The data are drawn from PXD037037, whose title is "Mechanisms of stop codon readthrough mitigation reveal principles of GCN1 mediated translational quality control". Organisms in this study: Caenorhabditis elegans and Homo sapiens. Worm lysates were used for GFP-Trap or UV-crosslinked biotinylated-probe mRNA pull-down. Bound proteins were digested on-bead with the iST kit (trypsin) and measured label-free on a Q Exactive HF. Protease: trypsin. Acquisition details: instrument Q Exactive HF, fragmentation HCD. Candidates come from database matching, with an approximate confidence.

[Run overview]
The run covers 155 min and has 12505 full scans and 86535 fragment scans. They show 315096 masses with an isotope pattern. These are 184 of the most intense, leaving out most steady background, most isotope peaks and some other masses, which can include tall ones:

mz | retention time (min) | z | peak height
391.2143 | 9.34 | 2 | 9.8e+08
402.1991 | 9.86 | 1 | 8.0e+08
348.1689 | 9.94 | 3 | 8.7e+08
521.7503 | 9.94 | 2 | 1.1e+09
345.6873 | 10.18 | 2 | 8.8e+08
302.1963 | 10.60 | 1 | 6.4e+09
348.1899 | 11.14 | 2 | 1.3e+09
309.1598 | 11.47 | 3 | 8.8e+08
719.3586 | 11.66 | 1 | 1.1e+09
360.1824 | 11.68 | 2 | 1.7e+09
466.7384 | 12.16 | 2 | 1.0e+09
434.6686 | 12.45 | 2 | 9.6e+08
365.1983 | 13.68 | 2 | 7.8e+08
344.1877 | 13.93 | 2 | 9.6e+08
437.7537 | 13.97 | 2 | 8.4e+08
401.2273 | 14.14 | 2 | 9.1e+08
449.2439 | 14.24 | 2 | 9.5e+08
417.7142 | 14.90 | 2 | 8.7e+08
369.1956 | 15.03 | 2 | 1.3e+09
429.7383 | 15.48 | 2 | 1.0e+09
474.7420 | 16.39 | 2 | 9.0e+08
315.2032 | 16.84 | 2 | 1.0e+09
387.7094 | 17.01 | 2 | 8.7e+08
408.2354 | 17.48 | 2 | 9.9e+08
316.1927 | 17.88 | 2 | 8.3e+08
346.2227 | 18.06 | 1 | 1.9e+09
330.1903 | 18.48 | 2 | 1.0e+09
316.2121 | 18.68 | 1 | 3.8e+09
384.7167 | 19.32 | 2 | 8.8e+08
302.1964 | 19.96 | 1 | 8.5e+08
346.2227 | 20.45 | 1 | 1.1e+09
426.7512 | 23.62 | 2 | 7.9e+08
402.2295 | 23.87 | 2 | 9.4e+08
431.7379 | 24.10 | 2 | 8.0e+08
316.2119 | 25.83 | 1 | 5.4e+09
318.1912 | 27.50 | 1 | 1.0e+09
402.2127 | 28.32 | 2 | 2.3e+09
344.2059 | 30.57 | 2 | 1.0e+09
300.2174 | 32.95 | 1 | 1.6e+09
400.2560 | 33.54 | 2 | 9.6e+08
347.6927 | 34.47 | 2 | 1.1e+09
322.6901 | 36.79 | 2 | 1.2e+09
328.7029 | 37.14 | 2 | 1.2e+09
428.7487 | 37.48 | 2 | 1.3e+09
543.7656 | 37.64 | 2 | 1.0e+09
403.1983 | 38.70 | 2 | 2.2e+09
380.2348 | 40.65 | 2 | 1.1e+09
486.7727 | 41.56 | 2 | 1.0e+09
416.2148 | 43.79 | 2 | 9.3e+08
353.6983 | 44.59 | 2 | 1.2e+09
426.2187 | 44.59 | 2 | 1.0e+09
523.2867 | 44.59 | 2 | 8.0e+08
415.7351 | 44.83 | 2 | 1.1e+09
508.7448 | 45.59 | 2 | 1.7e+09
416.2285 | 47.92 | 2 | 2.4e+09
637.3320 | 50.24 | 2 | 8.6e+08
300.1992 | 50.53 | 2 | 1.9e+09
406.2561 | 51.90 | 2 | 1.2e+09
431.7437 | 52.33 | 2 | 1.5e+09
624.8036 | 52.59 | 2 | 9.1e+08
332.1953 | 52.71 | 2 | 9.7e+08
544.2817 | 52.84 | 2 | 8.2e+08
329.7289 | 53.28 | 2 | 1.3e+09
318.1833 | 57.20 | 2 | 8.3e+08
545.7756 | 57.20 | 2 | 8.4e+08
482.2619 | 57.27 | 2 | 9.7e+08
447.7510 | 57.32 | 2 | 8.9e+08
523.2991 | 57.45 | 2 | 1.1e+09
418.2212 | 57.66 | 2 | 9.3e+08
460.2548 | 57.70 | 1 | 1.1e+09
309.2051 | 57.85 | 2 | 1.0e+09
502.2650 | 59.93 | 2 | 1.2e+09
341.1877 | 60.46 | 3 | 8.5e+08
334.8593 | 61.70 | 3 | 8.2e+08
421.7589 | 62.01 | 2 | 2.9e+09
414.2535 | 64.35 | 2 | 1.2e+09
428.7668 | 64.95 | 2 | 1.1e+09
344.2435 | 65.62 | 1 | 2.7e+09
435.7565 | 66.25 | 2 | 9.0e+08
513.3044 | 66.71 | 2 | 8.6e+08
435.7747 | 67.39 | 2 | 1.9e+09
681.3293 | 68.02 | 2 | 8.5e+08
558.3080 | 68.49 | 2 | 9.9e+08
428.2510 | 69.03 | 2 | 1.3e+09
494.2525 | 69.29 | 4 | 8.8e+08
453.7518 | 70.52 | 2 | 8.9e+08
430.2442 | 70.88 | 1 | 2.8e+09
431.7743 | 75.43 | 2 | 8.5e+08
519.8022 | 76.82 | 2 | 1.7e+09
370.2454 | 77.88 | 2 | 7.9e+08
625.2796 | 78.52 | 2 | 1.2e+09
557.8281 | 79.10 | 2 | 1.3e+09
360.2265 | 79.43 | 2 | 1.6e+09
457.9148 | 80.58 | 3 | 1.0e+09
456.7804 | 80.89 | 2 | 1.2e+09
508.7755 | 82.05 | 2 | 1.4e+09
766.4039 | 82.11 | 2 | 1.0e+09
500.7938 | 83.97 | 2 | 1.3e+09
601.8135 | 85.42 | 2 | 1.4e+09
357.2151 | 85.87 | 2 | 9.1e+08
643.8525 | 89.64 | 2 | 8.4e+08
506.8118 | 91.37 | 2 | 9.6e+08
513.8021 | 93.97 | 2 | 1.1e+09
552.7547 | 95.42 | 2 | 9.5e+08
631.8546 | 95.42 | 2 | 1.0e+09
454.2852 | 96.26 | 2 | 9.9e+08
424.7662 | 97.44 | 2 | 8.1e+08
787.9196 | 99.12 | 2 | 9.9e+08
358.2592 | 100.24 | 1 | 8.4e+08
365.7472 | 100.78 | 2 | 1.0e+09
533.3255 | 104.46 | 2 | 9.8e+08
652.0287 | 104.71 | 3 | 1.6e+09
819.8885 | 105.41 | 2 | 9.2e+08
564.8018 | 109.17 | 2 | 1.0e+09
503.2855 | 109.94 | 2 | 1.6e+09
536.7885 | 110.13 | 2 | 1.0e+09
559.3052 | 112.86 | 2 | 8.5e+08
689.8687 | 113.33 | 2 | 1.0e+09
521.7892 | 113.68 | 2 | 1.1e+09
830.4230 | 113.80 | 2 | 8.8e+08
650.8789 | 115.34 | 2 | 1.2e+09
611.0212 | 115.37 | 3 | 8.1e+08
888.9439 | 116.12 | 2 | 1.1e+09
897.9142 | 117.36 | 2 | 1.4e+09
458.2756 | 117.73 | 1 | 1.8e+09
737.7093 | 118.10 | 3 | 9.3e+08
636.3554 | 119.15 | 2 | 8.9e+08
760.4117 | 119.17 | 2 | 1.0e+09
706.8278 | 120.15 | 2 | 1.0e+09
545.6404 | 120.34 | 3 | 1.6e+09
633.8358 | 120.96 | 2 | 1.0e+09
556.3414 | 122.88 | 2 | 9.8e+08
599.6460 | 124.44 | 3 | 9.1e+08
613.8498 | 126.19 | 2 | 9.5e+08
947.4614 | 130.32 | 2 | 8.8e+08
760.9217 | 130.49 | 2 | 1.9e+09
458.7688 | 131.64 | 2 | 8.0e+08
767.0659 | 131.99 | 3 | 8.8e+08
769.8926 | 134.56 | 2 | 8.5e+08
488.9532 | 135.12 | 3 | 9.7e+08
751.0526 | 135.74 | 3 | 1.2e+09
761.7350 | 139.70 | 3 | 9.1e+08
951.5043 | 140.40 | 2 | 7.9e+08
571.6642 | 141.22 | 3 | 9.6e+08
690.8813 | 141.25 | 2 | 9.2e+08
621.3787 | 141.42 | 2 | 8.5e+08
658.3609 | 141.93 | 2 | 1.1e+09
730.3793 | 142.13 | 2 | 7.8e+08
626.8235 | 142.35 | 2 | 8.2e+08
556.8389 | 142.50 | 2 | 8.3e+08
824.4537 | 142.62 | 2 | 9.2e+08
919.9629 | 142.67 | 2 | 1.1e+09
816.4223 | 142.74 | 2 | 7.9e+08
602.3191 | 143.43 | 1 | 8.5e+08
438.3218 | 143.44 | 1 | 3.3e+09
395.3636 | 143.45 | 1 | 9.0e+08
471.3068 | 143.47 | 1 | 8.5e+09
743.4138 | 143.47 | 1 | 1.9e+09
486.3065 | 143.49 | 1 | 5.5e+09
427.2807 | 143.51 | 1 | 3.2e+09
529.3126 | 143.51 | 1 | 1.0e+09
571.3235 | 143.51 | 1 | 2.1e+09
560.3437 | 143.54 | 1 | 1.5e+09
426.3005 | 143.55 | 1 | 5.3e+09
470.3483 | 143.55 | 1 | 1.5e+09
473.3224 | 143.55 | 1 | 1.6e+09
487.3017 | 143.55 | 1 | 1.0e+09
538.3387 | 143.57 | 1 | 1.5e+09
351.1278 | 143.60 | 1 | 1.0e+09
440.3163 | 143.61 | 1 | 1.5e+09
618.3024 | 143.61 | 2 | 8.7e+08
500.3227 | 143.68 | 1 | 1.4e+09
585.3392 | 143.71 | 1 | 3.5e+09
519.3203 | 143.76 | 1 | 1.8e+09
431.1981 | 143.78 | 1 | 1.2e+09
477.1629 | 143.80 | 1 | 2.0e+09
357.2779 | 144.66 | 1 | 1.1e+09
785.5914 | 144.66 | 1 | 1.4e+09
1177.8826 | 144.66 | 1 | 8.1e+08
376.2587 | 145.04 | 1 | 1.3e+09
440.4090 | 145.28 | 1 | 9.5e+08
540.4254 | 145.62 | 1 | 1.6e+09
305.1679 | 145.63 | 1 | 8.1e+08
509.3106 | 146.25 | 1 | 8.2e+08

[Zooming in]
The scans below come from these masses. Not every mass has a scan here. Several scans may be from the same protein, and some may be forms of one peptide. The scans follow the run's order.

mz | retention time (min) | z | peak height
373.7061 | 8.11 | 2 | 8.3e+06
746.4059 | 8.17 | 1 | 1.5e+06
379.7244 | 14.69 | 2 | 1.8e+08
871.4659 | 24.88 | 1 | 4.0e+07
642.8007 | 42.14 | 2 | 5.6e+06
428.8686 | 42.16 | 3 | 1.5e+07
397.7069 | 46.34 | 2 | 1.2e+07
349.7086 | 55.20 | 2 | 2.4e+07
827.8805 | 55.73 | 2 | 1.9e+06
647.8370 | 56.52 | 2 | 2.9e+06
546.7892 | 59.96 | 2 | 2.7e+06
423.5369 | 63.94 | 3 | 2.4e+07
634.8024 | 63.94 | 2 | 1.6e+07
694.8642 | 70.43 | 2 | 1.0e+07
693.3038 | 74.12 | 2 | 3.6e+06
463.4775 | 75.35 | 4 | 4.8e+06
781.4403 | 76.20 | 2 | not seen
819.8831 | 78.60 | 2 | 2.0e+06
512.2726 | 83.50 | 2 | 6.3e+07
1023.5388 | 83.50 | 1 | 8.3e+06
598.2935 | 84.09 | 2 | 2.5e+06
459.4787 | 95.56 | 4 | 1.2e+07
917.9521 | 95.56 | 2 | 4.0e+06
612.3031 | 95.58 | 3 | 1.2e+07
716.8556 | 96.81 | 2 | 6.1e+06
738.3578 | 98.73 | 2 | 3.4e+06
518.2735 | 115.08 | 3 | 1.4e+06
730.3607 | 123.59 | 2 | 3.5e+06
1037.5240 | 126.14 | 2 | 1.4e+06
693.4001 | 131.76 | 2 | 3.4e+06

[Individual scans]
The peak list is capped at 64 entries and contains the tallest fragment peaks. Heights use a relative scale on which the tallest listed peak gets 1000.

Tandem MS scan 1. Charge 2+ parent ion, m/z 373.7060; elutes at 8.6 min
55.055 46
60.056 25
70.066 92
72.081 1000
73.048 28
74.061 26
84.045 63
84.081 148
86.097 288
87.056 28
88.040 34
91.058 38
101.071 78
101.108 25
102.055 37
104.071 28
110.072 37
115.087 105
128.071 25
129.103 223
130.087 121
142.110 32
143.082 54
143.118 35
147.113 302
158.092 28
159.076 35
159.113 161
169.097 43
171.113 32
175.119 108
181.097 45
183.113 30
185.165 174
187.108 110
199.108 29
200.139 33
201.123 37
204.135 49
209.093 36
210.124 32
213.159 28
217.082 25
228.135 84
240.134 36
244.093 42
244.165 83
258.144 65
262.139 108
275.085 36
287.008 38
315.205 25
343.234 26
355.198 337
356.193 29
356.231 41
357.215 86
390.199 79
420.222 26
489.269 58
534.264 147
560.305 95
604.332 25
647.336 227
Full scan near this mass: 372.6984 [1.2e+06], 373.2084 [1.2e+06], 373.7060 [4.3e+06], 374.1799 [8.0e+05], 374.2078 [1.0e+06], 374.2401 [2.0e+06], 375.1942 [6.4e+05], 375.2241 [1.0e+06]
Sequences that fit:
1. VSAVQDK: almost certain, 99%
Source protein: Calx-beta domain-containing protein (ncx-2, H2KYP2)
Peak assignments:
72.081,imm V
84.045,imm Q-NH3
84.081,imm K-NH3
88.040,imm D
101.071,imm Q
101.108,imm K
129.103,y1-H2O
130.087,y1-NH3
143.118,int(AV-CO)
147.113,y1
159.076,int(SA)
159.113,a2
169.097,b2-H2O
171.113,int(AV)
187.108,b2
200.139,int(VQ-CO)
228.135,int(VQ)
240.134,b3-H2O
244.093,int(QD)
258.144,b3
262.139,y2
357.215,b4
390.199,y3
489.269,y4
560.305,y5
647.336,y6

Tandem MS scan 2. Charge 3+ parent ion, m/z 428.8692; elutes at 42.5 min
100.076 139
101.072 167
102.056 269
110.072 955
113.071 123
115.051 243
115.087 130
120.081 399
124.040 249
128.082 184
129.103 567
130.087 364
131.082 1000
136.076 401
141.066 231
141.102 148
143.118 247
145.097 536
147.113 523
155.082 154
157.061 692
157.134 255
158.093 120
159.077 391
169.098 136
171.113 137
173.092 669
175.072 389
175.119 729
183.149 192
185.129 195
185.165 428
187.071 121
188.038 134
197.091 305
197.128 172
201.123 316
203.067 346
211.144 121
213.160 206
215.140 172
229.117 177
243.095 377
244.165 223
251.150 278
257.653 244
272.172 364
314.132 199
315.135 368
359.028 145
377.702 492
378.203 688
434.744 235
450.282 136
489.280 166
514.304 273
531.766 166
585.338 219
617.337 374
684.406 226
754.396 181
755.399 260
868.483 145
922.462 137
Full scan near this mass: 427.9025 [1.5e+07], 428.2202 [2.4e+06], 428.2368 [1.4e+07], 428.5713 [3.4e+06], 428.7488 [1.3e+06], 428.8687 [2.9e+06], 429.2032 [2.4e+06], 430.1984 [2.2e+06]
Sequences that fit:
1. SAGM(ox)DDELFRK: highly likely, 90%
Source protein: Secretory carrier-associated membrane protein (scm-1, G5EED5)
Peak assignments:
102.056,imm E
120.081,imm F
129.103,y1-H2O
130.087,y1-NH3
131.082,a2
141.066,b2-H2O
147.113,y1
159.077,b2
450.282,y3
922.462,y7

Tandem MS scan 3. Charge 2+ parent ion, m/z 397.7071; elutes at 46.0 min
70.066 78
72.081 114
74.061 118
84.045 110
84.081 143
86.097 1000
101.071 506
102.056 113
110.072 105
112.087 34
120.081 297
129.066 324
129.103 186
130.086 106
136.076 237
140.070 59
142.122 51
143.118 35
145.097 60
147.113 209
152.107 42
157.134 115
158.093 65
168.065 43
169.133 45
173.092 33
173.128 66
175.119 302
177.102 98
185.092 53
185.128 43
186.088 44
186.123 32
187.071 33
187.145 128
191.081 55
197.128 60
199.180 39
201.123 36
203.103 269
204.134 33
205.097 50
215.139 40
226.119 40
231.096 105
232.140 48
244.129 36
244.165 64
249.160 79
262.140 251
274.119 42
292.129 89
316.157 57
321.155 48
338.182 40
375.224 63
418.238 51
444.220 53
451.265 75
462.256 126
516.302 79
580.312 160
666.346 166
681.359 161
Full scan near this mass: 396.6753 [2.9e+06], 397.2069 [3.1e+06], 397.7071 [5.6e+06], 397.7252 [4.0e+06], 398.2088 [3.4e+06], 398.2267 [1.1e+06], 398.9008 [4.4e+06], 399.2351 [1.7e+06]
Sequences that fit:
1. GAGFSIDK: highly likely, 90%
Source protein: Secretory carrier-associated membrane protein (scm-1, G5EED5)
Peak assignments:
84.081,imm K-NH3
86.097,imm L/I
101.071,a2
120.081,imm F
129.066,b2
129.103,y1-H2O
130.086,y1-NH3
147.113,y1
158.093,a3
173.128,int(SI-CO)
177.102,int(GF-CO)
186.088,b3
201.123,int(SI)
205.097,int(GF)
244.129,y2-H2O
262.140,y2
274.119,int(GFS-H2O)
292.129,int(GFS)
375.224,y3
462.256,y4
666.346,y6

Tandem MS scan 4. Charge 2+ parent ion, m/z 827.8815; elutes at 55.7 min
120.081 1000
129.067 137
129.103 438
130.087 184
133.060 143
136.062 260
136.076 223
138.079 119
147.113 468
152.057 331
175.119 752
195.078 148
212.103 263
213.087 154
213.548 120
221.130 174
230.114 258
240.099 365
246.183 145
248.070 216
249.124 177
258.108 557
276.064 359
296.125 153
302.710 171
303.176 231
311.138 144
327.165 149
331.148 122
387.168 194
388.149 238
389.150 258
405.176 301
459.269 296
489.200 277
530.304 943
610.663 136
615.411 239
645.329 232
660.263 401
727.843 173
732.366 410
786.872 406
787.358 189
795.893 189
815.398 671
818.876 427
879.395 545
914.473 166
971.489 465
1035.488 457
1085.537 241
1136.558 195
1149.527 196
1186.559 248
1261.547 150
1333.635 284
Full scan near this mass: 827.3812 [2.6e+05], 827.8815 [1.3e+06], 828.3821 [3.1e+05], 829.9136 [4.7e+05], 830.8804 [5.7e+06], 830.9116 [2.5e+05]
Sequences that fit:
1. QEFTNGVM(ox)SDAGVQR: almost certain, 99%
Source protein: Secretory carrier-associated membrane protein (scm-1, G5EED5)
Peak assignments:
120.081,imm F
129.067,int(AG)
175.119,y1
221.130,int(FT-CO)
230.114,a2
240.099,b2-H2O
249.124,int(FT)
258.108,b2
303.176,y2
387.168,b3-H2O
388.149,b3-NH3
405.176,b3
459.269,y4
489.200,b4-NH3
530.304,y5
645.329,y6
660.263,b6-NH3
732.366,y7
815.398,y8-CH4SO
818.876,prec-H2O++
879.395,y8
914.473,y9-CH4SO
971.489,y10-CH4SO
1035.488,y10
1085.537,y11-CH4SO
1149.527,y11

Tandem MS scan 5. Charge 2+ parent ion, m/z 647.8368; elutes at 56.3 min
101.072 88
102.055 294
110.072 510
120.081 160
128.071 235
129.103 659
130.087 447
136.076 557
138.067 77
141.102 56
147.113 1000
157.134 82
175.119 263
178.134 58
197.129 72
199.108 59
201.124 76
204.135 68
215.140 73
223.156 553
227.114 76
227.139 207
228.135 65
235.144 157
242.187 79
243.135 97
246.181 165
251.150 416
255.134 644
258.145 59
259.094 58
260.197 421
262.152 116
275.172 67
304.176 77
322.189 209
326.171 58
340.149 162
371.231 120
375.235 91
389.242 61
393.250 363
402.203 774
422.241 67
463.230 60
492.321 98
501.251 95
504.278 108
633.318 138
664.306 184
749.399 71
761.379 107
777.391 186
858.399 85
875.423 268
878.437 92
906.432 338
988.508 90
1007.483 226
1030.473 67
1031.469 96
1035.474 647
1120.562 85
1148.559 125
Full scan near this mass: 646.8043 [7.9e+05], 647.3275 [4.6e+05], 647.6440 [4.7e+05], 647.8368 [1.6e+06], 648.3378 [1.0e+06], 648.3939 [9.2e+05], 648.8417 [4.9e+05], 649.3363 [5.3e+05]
Sequences that fit:
1. SRQEYLEELK: almost certain, 99%
Source protein: Uncharacterized protein ZK1073.1 (ZK1073.1, O02485)
Peak assignments:
101.072,imm Q
102.055,imm E
129.103,y1-H2O
130.087,y1-NH3
136.076,imm Y
147.113,y1
227.114,b2-NH3
242.187,y2-H2O
260.197,y2
371.231,y3-H2O
389.242,y3
664.306,b5
749.399,a6
777.391,b6
878.437,a7
906.432,b7
1007.483,a8
1035.474,b8
1120.562,a9
1148.559,b9

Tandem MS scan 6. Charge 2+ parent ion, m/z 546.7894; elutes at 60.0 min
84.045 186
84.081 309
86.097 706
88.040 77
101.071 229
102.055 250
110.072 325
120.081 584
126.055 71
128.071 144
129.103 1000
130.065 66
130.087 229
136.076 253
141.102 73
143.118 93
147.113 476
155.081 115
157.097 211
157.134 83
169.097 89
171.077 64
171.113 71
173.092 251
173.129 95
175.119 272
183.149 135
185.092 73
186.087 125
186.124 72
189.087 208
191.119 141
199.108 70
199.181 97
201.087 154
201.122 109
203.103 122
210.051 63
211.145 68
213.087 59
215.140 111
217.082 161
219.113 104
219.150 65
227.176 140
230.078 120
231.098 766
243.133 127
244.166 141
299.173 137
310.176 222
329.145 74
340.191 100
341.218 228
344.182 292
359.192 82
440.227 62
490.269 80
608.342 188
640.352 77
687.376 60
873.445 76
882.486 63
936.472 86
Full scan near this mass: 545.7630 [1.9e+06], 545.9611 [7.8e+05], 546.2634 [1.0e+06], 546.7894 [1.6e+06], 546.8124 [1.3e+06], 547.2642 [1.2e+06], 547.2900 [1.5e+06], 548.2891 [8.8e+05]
Sequences that fit:
1. GVN(deam)NVGQIYK: less likely, 35%
2. GVNN(deam)VGQIYK: less likely, 25%
Positional isomers that this scan does not fully resolve.
Source protein: Succinate dehydrogenase cytochrome b560 subunit, mitochondrial (mev-1, P41956), if the peptide is right
Peak assignments (top candidate):
84.045,imm Q-NH3
84.081,imm K-NH3
86.097,imm L/I
101.071,imm Q
129.103,a2
130.087,y1-NH3
136.076,imm Y
147.113,y1
157.097,b2
299.173,int(GQI)
310.176,y2
329.145,int(VN(deam)N)
608.342,y5
936.472,y8

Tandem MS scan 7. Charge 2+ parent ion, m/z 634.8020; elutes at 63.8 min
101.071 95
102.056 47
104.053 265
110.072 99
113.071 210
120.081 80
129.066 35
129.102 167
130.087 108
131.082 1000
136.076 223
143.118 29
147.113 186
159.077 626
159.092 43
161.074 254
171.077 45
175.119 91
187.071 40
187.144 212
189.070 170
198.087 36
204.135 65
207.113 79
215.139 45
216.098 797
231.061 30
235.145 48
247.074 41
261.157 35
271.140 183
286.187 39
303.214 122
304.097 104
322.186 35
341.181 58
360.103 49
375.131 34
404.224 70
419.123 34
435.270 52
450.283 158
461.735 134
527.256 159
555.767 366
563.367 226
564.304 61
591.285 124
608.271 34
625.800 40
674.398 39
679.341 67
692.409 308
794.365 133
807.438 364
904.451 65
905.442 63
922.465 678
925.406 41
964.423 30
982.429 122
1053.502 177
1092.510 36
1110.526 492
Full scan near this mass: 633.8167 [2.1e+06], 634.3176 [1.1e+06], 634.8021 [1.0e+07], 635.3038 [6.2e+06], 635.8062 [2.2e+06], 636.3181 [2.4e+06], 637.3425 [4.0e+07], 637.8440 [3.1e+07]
Compared with scan 2, this peptide measures about 16.00 Da lighter. Shared peaks include that scan's b2, y1, y3 and y7.
Sequences that fit:
1. SAGMDDELFRK: almost certain, 99%
Source protein: Secretory carrier-associated membrane protein (scm-1, G5EED5)
Peak assignments:
101.071,int(AG-CO)
102.056,imm E
104.053,imm M
120.081,imm F
129.066,int(AG)
129.102,y1-H2O
130.087,y1-NH3
131.082,a2
147.113,y1
159.077,b2
161.074,int(GM-CO)
189.070,int(GM)
198.087,b3-H2O
216.098,b3
231.061,int(DD)
247.074,int(MD)
286.187,y2-NH3
303.214,y2
304.097,int(GMD)
360.103,int(DDE)
375.131,int(AGMD)
404.224,y6++
419.123,int(GMDD)
450.283,y3
461.735,y7++
527.256,y8++
555.767,y9++
563.367,y4
591.285,y10++
625.800,prec-H2O++
674.398,y5-H2O
692.409,y5
807.438,y6
904.451,y7-H2O
905.442,y7-NH3
922.465,y7
1053.502,y8
1092.510,y9-H2O
1110.526,y9

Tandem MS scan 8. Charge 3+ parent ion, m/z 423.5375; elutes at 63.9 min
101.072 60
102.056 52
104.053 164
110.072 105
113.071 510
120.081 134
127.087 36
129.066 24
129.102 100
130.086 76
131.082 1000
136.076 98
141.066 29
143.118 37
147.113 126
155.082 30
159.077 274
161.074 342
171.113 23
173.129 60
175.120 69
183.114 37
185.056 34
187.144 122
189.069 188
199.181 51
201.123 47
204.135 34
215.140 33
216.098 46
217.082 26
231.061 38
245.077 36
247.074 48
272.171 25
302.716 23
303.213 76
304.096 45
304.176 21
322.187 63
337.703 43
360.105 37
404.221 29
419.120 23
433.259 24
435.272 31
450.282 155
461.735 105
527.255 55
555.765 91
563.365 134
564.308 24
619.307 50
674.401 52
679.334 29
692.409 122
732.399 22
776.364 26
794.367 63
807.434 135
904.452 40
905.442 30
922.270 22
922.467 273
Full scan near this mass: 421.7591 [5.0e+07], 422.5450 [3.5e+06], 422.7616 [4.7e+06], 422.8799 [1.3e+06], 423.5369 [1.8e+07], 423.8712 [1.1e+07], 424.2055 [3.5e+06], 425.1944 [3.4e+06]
The same neutral mass as scan 7, at another charge and at about the same time. The peaks in common include that scan's y4, y5, y6, y6++, y7, y7++, y8++ and y9++.
Sequences that fit:
1. SAGMDDELFRK: almost certain, 99%
Source protein: Secretory carrier-associated membrane protein (scm-1, G5EED5)
Peak assignments:
101.072,int(AG-CO)
102.056,imm E
104.053,imm M
120.081,imm F
129.066,int(AG)
129.102,y1-H2O
130.086,y1-NH3
131.082,a2
141.066,b2-H2O
147.113,y1
159.077,b2
161.074,int(GM-CO)
189.069,int(GM)
216.098,b3
217.082,int(DE-CO)
231.061,int(DD)
245.077,int(DE)
247.074,int(MD)
303.213,y2
304.096,int(GMD)
304.176,int(FR)
337.703,y5-H2O++
360.105,int(DDE)
404.221,y6++
419.120,int(GMDD)
433.259,y3-NH3
450.282,y3
461.735,y7++
527.255,y8++
555.765,y9++
563.365,y4
674.401,y5-H2O
692.409,y5
807.434,y6
904.452,y7-H2O
905.442,y7-NH3
922.467,y7

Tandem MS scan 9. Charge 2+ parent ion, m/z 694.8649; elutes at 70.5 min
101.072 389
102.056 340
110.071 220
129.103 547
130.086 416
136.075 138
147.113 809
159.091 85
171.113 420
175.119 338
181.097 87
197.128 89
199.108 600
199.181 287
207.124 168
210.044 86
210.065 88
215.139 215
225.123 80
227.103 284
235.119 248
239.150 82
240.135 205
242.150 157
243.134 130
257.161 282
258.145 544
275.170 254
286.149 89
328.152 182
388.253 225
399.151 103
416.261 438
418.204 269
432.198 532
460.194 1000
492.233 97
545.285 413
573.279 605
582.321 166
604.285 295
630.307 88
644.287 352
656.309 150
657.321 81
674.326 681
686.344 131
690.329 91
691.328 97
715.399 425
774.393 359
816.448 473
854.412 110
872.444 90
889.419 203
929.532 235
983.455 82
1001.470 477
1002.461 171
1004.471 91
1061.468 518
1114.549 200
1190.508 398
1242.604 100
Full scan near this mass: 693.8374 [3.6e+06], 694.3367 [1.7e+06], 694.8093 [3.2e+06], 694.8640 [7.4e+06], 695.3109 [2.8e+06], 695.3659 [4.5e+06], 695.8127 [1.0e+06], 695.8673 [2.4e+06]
Sequences that fit:
1. (pyro)-QNPHITPTELQK: almost certain, 99%
Source protein: Calx-beta domain-containing protein (ncx-2, H2KYP2)
Peak assignments:
101.072,imm Q
102.056,imm E
110.071,imm H
129.103,y1-H2O
130.086,y1-NH3
147.113,y1
171.113,int(TP-CO)
181.097,int(TP-H2O)
197.128,int(IT-H2O)
199.108,int(TP)
207.124,int(PH-CO)
215.139,int(IT)
225.123,int(EL-H2O)
235.119,int(PH)
242.150,int(LQ)
243.134,int(EL)
257.161,y2-H2O
258.145,y2-NH3
275.170,y2
328.152,int(PTE)
388.253,y3
432.198,a4
460.194,b4
492.233,b9-H2O++
545.285,a5
573.279,b5
582.321,y10++
656.309,b6-H2O
674.326,b6
686.344,prec-NH3++
715.399,y6
816.448,y7
854.412,b8-H2O
929.532,y8
983.455,b9-H2O
1001.470,b9
1114.549,b10
1242.604,b11

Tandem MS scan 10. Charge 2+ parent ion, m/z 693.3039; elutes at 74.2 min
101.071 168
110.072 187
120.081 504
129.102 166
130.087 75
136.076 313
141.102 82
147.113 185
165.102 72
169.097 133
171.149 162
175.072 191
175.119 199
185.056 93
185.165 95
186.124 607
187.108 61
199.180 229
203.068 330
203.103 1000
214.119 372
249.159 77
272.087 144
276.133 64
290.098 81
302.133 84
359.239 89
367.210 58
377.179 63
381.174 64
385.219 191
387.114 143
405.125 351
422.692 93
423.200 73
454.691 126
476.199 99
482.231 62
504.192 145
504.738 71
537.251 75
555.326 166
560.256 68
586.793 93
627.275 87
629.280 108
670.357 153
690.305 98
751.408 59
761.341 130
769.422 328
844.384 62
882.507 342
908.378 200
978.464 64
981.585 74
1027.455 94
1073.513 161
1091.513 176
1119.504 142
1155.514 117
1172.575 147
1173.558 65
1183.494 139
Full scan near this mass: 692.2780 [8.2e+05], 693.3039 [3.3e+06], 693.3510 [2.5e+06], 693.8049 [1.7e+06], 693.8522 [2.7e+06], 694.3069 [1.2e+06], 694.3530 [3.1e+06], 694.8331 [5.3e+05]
Sequences that fit:
1. FRC(cam)PEAM(ox)FQPS: about even, 45%
Source protein: Actin-1 (act-1, P0DM41), if the peptide is right
Peak assignments:
101.071,imm Q
120.081,imm F
203.103,y2
381.174,b6++
454.691,b7++
690.305,b5
761.341,b6
844.384,b7-CH4SO
908.378,b7
1119.504,b9-CH4SO
1155.514,a9
1183.494,b9

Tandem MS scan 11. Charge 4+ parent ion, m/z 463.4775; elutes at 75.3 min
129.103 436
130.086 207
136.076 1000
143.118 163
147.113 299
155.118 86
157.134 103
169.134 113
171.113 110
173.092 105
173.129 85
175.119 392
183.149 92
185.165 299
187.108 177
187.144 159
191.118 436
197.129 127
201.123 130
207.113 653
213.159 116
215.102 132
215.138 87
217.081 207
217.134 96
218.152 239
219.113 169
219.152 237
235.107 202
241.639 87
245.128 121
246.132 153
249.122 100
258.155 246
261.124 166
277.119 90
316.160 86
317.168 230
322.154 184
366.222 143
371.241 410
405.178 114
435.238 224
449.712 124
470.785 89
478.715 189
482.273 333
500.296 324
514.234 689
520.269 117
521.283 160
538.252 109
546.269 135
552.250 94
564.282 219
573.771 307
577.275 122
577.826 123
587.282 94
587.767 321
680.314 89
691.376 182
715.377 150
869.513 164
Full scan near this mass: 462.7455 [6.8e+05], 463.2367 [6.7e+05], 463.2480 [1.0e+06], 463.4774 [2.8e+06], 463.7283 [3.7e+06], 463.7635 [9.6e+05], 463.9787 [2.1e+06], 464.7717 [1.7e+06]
Sequences that fit:
1. AFEEHRQEFIELM(ox)R: almost certain, 99%
Source protein: Calx-beta domain-containing protein (ncx-2, H2KYP2)
Peak assignments:
175.119,y1
191.118,a2
219.113,b2
258.155,y2-CH4SO
322.154,y2
371.241,y3-CH4SO
405.178,int(QEF)
435.238,y3
449.712,b7++
514.234,b8++
546.269,y4-H2O
552.250,int(EEHR)
564.282,y4
587.767,b9++

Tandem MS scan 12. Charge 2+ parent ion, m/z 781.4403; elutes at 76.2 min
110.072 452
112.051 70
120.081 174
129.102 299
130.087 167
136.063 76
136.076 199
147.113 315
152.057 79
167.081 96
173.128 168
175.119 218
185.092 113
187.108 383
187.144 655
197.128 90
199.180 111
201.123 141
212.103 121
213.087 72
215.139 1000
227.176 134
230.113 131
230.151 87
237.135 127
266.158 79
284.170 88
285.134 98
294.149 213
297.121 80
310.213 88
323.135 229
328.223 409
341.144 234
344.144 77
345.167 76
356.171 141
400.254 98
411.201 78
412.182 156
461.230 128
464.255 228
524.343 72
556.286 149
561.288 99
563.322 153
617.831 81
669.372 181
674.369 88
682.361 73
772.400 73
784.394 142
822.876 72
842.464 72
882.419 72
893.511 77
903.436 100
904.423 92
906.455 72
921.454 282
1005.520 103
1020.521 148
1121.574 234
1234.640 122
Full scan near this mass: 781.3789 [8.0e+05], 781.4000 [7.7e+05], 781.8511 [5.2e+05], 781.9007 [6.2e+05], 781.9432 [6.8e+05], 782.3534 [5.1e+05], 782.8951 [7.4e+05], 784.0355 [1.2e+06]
Sequences that fit:
1. TIILTVHDIGTNHK: almost certain, 99%
Source protein: Uncharacterized protein ZK1073.1 (ZK1073.1, O02485)
Peak assignments:
110.072,imm H
129.102,y1-H2O
130.087,y1-NH3
147.113,y1
173.128,int(TV-CO)
187.144,a2
197.128,b2-H2O
199.180,int(II-CO)
201.123,int(TV)
215.139,b2
227.176,int(II)
237.135,int(VH)
284.170,y2
310.213,b3-H2O
328.223,b3
461.230,y8++
524.343,b5-H2O
556.286,y5
561.288,y10++
617.831,y11++
669.372,y6
674.369,y12++
784.394,y7
893.511,b8
903.436,y8-H2O
904.423,y8-NH3
921.454,y8
1020.521,y9
1121.574,y10
1234.640,y11

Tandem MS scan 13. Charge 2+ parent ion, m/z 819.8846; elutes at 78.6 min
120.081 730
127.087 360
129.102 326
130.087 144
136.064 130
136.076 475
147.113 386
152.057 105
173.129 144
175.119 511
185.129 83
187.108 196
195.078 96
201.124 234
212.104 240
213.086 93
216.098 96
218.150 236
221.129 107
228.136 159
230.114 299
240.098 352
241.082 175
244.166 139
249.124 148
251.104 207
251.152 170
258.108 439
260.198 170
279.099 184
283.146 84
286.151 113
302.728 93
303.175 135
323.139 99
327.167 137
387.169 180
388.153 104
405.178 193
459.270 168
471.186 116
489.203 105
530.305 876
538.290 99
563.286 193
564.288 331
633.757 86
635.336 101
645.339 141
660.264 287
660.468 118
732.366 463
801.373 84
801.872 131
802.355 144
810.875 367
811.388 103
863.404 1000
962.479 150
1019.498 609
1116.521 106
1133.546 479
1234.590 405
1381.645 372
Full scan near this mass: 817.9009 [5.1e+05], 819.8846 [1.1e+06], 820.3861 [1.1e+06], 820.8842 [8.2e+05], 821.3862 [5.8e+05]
Compared with scan 4, the neutral mass is about 15.99 Da lighter. The peaks in common include that scan's b2, b3, y1, y2, y4, y5, y6 and y7. Shifted by that mass: that scan's y8 to 863.404, y10 to 1019.498, y11 to 1133.546.
Sequences that fit:
1. QEFTNGVMSDAGVQR: almost certain, 99%
Source protein: Secretory carrier-associated membrane protein (scm-1, G5EED5)
Peak assignments:
120.081,imm F
175.119,y1
216.098,int(TN)
221.129,int(FT-CO)
228.136,int(VQ)
230.114,a2
240.098,b2-H2O
241.082,b2-NH3
249.124,int(FT)
258.108,b2
286.151,y2-NH3
303.175,y2
387.169,b3-H2O
388.153,b3-NH3
405.178,b3
459.270,y4
489.203,b4-NH3
530.305,y5
645.339,y6
660.264,b6-NH3
732.366,y7
810.875,prec-H2O++
863.404,y8
962.479,y9
1019.498,y10
1116.521,y11-NH3
1133.546,y11
1234.590,y12
1381.645,y13

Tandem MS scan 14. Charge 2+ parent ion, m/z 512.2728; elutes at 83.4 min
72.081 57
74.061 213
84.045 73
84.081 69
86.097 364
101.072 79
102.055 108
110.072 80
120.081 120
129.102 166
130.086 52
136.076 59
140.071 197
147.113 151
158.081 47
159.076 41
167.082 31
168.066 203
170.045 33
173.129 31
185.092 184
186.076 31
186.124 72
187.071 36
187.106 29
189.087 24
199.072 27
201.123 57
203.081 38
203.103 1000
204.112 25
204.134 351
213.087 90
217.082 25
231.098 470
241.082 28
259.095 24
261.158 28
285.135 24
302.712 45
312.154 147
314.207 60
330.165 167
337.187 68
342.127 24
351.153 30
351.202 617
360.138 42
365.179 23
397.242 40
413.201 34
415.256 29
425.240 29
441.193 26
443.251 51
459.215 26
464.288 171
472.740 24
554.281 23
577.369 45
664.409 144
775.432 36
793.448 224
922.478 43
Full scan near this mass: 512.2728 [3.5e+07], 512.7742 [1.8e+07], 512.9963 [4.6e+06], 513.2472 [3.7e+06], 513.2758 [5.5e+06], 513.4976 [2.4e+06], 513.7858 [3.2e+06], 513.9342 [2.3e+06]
Sequences that fit:
1. TEESLIFGK: almost certain, 99%
Source protein: Profilin-1 (pfn-1, Q9XW16)
Peak assignments:
74.061,a1
84.045,imm E-H2O
84.081,imm K-NH3
86.097,imm L/I
102.055,imm E
120.081,imm F
129.102,y1-H2O
130.086,y1-NH3
147.113,y1
173.129,int(SL-CO)
186.124,y2-H2O
187.106,y2-NH3
189.087,int(ES-CO)
199.072,int(ES-H2O)
201.123,int(SL)
203.103,a2
204.134,y2
213.087,b2-H2O
217.082,int(ES)
231.098,b2
241.082,int(EE-H2O)
259.095,int(EE)
261.158,int(IF)
312.154,int(ESL-H2O)
314.207,int(SLI)
330.165,int(ESL)
342.127,b3-H2O
351.202,y3
360.138,b3
443.251,int(ESLI)
464.288,y4
577.369,y5
664.409,y6
775.432,y7-H2O
793.448,y7
922.478,y8

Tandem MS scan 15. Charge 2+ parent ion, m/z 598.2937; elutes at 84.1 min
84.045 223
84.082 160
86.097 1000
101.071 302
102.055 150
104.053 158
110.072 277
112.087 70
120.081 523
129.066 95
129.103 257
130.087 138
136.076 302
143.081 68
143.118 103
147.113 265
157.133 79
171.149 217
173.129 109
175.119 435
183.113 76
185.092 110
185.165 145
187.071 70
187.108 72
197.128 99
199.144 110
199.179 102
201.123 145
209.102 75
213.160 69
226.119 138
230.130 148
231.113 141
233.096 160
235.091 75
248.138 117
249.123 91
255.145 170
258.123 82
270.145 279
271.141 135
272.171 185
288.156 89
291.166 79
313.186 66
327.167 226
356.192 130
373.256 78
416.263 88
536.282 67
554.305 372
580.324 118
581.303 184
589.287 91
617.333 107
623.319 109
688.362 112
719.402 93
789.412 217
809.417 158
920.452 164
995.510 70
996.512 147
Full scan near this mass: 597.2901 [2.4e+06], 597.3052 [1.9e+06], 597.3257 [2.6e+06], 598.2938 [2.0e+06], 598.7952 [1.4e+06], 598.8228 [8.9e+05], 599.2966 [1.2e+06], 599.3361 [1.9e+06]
Sequences that fit:
1. QFMTAEDVVR: almost certain, 99%
Source protein: DNA mismatch repair protein (msh-6, Q9N3T8)
Peak assignments:
84.045,imm E-H2O
101.071,a1
102.055,imm E
104.053,imm M
112.087,imm R-NH3
120.081,imm F
175.119,y1
248.138,a2
258.123,b2-H2O
373.256,y3
589.287,prec-H2O++
688.362,y6
789.412,y7
920.452,y8

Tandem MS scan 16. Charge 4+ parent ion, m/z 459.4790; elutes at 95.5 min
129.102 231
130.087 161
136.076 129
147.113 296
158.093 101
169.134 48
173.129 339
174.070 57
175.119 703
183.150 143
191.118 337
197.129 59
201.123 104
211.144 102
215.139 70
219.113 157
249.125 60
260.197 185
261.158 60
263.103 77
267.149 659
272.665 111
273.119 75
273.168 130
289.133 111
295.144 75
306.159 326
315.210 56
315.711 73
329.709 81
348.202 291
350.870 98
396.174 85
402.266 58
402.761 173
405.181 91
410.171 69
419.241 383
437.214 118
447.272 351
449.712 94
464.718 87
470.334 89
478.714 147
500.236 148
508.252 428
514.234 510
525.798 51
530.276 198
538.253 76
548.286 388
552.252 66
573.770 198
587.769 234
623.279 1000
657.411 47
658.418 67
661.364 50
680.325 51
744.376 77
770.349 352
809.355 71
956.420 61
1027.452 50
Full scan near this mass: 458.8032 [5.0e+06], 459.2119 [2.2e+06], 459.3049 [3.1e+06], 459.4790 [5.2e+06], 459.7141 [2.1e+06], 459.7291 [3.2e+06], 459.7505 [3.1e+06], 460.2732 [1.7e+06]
Relative to scan 11, this peptide measures about 15.99 Da lighter. Shared peaks include scan 11's b2, b7++, b8++, b9++ and y1. Shifted by that mass: scan 11's y2 to 306.159, y3 to 419.241, y4 to 548.286.
Sequences that fit:
1. AFEEHRQEFIELMR: almost certain, 99%
Source protein: Calx-beta domain-containing protein (ncx-2, H2KYP2)
Peak assignments:
158.093,y1-NH3
175.119,y1
191.118,a2
219.113,b2
289.133,y2-NH3
306.159,y2
419.241,y3
449.712,b7++
514.234,b8++
530.276,y4-H2O
548.286,y4
552.252,int(EEHR)
587.769,b9++
661.364,y5
744.376,y11++
1027.452,b8
Looks chimeric with: FFDAFDR (2+), giving b2 295.144, b3 410.171, y3 437.214, y4 508.252, y5 623.279, y6 770.349

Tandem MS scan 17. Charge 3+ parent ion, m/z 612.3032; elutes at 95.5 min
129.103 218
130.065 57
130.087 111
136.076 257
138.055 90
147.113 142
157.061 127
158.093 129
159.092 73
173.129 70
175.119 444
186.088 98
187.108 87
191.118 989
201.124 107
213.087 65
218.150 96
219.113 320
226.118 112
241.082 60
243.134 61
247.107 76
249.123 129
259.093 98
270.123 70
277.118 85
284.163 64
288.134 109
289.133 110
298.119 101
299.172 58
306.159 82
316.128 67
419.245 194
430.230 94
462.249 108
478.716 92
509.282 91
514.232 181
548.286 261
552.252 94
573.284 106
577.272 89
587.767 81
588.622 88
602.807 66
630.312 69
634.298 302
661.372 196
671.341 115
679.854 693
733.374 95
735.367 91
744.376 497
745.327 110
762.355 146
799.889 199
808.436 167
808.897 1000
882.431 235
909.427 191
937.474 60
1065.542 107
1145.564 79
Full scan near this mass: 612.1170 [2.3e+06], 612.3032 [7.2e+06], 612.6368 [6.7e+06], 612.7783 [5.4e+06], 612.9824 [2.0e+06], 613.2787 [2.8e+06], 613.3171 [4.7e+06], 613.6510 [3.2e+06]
The same neutral mass as scan 16, at another charge and at about the same time. Recurring here: scan 16's b8++, b9++, y1, y2, y3, y4, y5 and y11++.
Sequences that fit:
1. AFEEHRQEFIELMR: almost certain, 99%
Source protein: Calx-beta domain-containing protein (ncx-2, H2KYP2)
Peak assignments:
158.093,y1-NH3
175.119,y1
191.118,a2
219.113,b2
241.082,int(EE-H2O)
243.134,int(IE)
249.123,int(FE-CO)
259.093,int(EE)
277.118,int(FE)
289.133,y2-NH3
306.159,y2
419.245,y3
514.232,b8++
548.286,y4
552.252,int(EEHR)
587.767,b9++
588.622,y13+++
602.807,y9-NH3++
661.372,y5
671.341,y10-NH3++
679.854,y10++
735.367,y11-H2O++
744.376,y11++
799.889,y12-H2O++
808.436,y6
808.897,y12++
882.431,y13++
937.474,y7
1065.542,y8
Looks chimeric with: EWFQGDGMVR (2+), giving b2 316.128, y4 462.249, y6 634.298, y7 762.355, y8 909.427

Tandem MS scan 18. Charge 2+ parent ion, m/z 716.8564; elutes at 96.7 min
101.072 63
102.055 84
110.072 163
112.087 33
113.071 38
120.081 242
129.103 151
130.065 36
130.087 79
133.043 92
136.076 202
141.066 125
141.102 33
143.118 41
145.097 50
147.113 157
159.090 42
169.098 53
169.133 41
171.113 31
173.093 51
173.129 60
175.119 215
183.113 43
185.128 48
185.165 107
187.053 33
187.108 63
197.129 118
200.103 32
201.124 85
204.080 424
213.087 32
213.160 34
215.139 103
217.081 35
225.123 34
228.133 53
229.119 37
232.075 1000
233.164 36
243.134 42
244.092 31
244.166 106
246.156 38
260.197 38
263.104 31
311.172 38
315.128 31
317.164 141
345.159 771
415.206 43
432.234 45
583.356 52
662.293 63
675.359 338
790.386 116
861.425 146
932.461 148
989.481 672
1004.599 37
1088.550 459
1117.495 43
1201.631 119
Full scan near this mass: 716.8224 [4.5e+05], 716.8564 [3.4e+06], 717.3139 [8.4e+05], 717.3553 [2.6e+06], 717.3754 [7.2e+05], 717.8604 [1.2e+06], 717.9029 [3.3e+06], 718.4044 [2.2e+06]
Sequences that fit:
1. C(cam)AIVGAADGSVWAR: almost certain, 99%
Source protein: Profilin-1 (pfn-1, Q9XW16)
Peak assignments:
112.087,imm R-NH3
133.043,a1
159.090,imm W
169.098,int(SV-H2O)
175.119,y1
185.128,int(AI)
185.165,int(IV-CO)
187.108,int(SV)
200.103,int(GAA)
204.080,a2
213.160,int(IV)
228.133,int(VGA)
232.075,b2
244.092,int(ADG)
246.156,y2
315.128,int(GAAD)
317.164,a3
345.159,b3
415.206,y3-NH3
432.234,y3
675.359,y6
790.386,y7
861.425,y8
932.461,y9
989.481,y10
1088.550,y11
1201.631,y12

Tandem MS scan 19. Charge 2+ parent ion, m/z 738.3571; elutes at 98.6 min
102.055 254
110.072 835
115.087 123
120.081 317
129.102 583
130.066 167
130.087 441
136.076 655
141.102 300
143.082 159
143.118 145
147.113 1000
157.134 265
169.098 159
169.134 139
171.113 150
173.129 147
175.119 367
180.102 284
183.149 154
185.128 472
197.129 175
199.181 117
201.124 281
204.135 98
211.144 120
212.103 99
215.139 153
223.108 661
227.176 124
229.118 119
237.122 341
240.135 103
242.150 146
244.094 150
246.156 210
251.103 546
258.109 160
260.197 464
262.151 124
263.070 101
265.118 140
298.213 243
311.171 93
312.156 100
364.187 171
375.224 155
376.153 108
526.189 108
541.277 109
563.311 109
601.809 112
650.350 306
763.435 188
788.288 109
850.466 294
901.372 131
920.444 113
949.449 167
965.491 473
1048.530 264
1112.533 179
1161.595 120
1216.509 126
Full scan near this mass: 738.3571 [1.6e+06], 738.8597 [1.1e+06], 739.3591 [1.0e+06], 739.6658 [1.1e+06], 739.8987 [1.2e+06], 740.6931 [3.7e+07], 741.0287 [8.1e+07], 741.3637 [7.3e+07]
Sequences that fit:
1. SYLM(ox)DSLSTSLSR: almost certain, 99%
Source protein: Uncharacterized protein (CELE_R13H4.2, A5Z2W3)
Peak assignments:
136.076,imm Y
175.119,y1
223.108,a2
251.103,b2
262.151,y2
364.187,b3
376.153,int(LM(ox)D)
563.311,y5
650.350,y6
763.435,y7
850.466,y8
965.491,y9
1048.530,y10-CH4SO
1112.533,y10

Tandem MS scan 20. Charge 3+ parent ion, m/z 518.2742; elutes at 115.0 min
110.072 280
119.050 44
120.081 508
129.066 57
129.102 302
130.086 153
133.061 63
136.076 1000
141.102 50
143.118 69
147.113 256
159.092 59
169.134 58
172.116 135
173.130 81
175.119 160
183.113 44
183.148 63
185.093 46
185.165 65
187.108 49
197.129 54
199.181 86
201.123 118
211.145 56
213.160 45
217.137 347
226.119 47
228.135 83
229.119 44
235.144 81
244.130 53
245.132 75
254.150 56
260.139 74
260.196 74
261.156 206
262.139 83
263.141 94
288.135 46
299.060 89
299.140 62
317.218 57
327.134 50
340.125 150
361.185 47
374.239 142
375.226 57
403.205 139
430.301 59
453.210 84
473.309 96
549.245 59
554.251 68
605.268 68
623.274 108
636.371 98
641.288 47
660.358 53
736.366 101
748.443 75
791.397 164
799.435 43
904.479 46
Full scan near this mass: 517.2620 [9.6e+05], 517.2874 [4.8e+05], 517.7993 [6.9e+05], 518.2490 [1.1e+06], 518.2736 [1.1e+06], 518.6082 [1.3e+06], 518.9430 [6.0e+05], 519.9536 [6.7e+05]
Sequences that fit:
1. DSHLTSLYYVINK: almost certain, 99%
Source protein: DNA mismatch repair protein (msh-6, Q9N3T8)
Peak assignments:
110.072,imm H
129.102,y1-H2O
130.086,y1-NH3
136.076,imm Y
147.113,y1
244.130,y2-NH3
261.156,y2
340.125,b3
374.239,y3
453.210,b4
473.309,y4
554.251,b5
623.274,b6-H2O
636.371,y5
641.288,b6
736.366,b7-H2O
799.435,y6

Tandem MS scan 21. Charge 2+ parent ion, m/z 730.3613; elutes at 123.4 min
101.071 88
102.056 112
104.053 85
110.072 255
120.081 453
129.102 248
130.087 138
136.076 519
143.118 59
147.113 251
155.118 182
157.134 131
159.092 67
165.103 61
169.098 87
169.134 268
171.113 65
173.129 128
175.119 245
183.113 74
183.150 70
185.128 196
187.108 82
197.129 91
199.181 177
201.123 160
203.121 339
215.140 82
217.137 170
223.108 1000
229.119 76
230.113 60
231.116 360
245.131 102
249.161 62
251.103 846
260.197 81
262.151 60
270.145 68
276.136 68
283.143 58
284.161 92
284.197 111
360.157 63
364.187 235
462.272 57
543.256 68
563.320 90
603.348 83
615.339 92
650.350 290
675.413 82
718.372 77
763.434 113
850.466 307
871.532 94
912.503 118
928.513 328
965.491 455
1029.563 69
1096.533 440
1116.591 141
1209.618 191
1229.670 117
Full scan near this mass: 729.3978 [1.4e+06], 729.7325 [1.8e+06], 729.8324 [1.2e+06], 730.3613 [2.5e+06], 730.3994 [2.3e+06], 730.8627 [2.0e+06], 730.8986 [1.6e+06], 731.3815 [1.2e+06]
Compared with scan 19, the neutral mass is about 15.99 Da lighter. Recurring here: scan 19's b3, y1, y2, y5, y6, y7, y8 and y9. Moved by the same mass: scan 19's y10 to 1096.533.
Sequences that fit:
1. SYLMDSLSTSLSR: almost certain, 99%
Source protein: Uncharacterized protein (CELE_R13H4.2, A5Z2W3)
Peak assignments:
104.053,imm M
136.076,imm Y
173.129,int(SL-CO)
175.119,y1
183.113,int(SL-H2O)
201.123,int(SL)
217.137,int(LM-CO)
223.108,a2
245.131,int(LM)
251.103,b2
262.151,y2
360.157,int(LMD)
364.187,b3
462.272,y4
563.320,y5
650.350,y6
763.434,y7
850.466,y8
965.491,y9
1096.533,y10
1209.618,y11

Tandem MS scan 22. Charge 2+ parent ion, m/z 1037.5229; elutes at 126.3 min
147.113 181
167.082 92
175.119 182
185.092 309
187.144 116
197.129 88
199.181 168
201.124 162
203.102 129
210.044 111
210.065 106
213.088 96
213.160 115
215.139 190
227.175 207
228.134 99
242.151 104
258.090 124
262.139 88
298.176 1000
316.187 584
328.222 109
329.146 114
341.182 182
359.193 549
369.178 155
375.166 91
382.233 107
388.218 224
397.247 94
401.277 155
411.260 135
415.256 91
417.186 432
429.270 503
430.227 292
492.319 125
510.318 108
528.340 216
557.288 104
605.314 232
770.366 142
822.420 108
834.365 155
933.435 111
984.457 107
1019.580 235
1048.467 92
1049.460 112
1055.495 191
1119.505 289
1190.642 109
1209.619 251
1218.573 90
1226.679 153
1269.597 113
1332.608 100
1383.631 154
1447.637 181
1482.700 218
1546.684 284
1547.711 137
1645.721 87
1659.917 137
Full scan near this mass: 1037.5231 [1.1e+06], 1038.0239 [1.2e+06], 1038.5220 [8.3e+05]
Sequences that fit:
1. TTLLVVDNVADVM(ox)QEAPDK: almost certain, 99%
Source protein: Uncharacterized protein ZK1073.1 (ZK1073.1, O02485)
Peak assignments:
147.113,y1
185.092,b2-H2O
187.144,int(TL-CO)
197.129,int(TL-H2O)
199.181,int(LL-CO)
203.102,b2
213.088,int(PD)
213.160,int(LV)
215.139,int(TL)
227.175,int(LL)
262.139,y2
298.176,b3-H2O
316.187,b3
328.222,int(TLL)
329.146,int(VDN)
341.182,y3-H2O
359.193,y3
401.277,a4
411.260,b4-H2O
429.270,b4
430.227,y4
528.340,b5
770.366,y7-CH4SO
834.365,y7
933.435,y8
984.457,y9-CH4SO
1048.467,y9
1055.495,y10-CH4SO
1119.505,y10
1218.573,y11
1332.608,y12
1383.631,y13-CH4SO
1447.637,y13
1482.700,y14-CH4SO

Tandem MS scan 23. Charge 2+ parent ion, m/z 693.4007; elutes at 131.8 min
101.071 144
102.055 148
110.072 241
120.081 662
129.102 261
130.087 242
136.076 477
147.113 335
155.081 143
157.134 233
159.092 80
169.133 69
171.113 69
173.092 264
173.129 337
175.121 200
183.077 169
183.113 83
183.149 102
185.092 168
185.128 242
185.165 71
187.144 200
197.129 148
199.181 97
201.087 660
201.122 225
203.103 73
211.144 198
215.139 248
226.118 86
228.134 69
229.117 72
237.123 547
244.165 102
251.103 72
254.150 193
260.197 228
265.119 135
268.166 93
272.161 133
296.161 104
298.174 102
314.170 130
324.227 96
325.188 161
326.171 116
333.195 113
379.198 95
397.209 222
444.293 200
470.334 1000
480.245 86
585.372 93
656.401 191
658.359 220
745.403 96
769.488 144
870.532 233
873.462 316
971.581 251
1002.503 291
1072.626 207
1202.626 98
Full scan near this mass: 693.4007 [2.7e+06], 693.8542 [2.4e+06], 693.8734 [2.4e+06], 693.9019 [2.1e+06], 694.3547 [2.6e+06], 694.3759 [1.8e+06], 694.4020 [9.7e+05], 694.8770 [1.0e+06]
Sequences that fit:
1. EALTTTLADPLLK: almost certain, 99%
Source protein: NAD-capped RNA hydrolase ndx-9 (ndx-9, Q19427)
Peak assignments:
102.055,a1
129.102,y1-H2O
130.087,y1-NH3
147.113,y1
173.092,a2
183.077,b2-H2O
201.087,b2
260.197,y2
296.161,b3-H2O
314.170,b3
324.227,int(PLL)
326.171,int(DPL)
397.209,b4-H2O
470.334,y4
656.401,y6
769.488,y7
870.532,y8
971.581,y9
1072.626,y10
Looks chimeric with: LASIEGAWDGVIR (2+), giving y1 175.121, b2 185.128, b3 272.161, y4 444.293, y6 745.403, y8 873.462, y9 1002.503, y11 1202.626

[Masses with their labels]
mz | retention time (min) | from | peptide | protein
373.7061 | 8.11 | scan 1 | VSAVQDK | ncx-2
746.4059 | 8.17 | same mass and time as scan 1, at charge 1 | VSAVQDK | ncx-2
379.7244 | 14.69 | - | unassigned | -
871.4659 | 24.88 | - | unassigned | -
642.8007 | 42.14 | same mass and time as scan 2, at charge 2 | SAGM(ox)DDELFRK | scm-1
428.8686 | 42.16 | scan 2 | SAGM(ox)DDELFRK | scm-1
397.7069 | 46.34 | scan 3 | GAGFSIDK | scm-1
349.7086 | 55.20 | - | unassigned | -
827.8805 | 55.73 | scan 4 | QEFTNGVM(ox)SDAGVQR | scm-1
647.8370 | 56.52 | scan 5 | SRQEYLEELK | ZK1073.1
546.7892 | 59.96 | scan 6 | GVN(deam)NVGQIYK (only a guess) | mev-1, if the peptide is right
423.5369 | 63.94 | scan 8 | SAGMDDELFRK | scm-1
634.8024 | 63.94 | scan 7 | SAGMDDELFRK | scm-1
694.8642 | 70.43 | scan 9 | (pyro)-QNPHITPTELQK | ncx-2
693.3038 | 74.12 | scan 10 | FRC(cam)PEAM(ox)FQPS (only a guess) | act-1, if the peptide is right
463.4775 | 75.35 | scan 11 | AFEEHRQEFIELM(ox)R | ncx-2
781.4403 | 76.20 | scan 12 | TIILTVHDIGTNHK | ZK1073.1
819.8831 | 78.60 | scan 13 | QEFTNGVMSDAGVQR | scm-1
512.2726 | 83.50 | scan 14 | TEESLIFGK | pfn-1
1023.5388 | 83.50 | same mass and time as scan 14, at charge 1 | TEESLIFGK | pfn-1
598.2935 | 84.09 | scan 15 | QFMTAEDVVR | msh-6
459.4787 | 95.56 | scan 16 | AFEEHRQEFIELMR | ncx-2
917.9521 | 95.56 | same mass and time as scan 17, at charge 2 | AFEEHRQEFIELMR | ncx-2
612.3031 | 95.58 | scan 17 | AFEEHRQEFIELMR | ncx-2
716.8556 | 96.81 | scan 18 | C(cam)AIVGAADGSVWAR | pfn-1
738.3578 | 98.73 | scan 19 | SYLM(ox)DSLSTSLSR | Uncharacterized protein (A5Z2W3)
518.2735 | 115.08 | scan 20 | DSHLTSLYYVINK | msh-6
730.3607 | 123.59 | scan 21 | SYLMDSLSTSLSR | Uncharacterized protein (A5Z2W3)
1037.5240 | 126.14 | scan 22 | TTLLVVDNVADVM(ox)QEAPDK | ZK1073.1
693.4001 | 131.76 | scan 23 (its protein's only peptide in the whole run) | EALTTTLADPLLK | ndx-9 (rests on one peptide)

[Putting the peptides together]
- Scans 1, 9, 11, 16 and 17: 3 peptides of Calx-beta domain-containing protein (ncx-2, H2KYP2). These scans cover residues 278-291, 296-307 and 857-863 of its 975 residues.
- Scans 2, 3, 4, 7, 8 and 13: 3 peptides of Secretory carrier-associated membrane protein (scm-1, G5EED5). These scans cover residues 64-74, 289-296 and 299-313 of its 335 residues.
- Scans 5, 12 and 22: 3 peptides of Uncharacterized protein ZK1073.1 (ZK1073.1, O02485). These scans cover residues 34-47, 183-192 and 252-270 of its 325 residues.
- Scans 14 and 18: 2 peptides of Profilin-1 (pfn-1, Q9XW16). These scans cover residues 21-34 and 78-86 of its 132 residues.
- Scans 15 and 20: 2 peptides of DNA mismatch repair protein (msh-6, Q9N3T8). These scans cover residues 473-482 and 589-601 of its 1186 residues.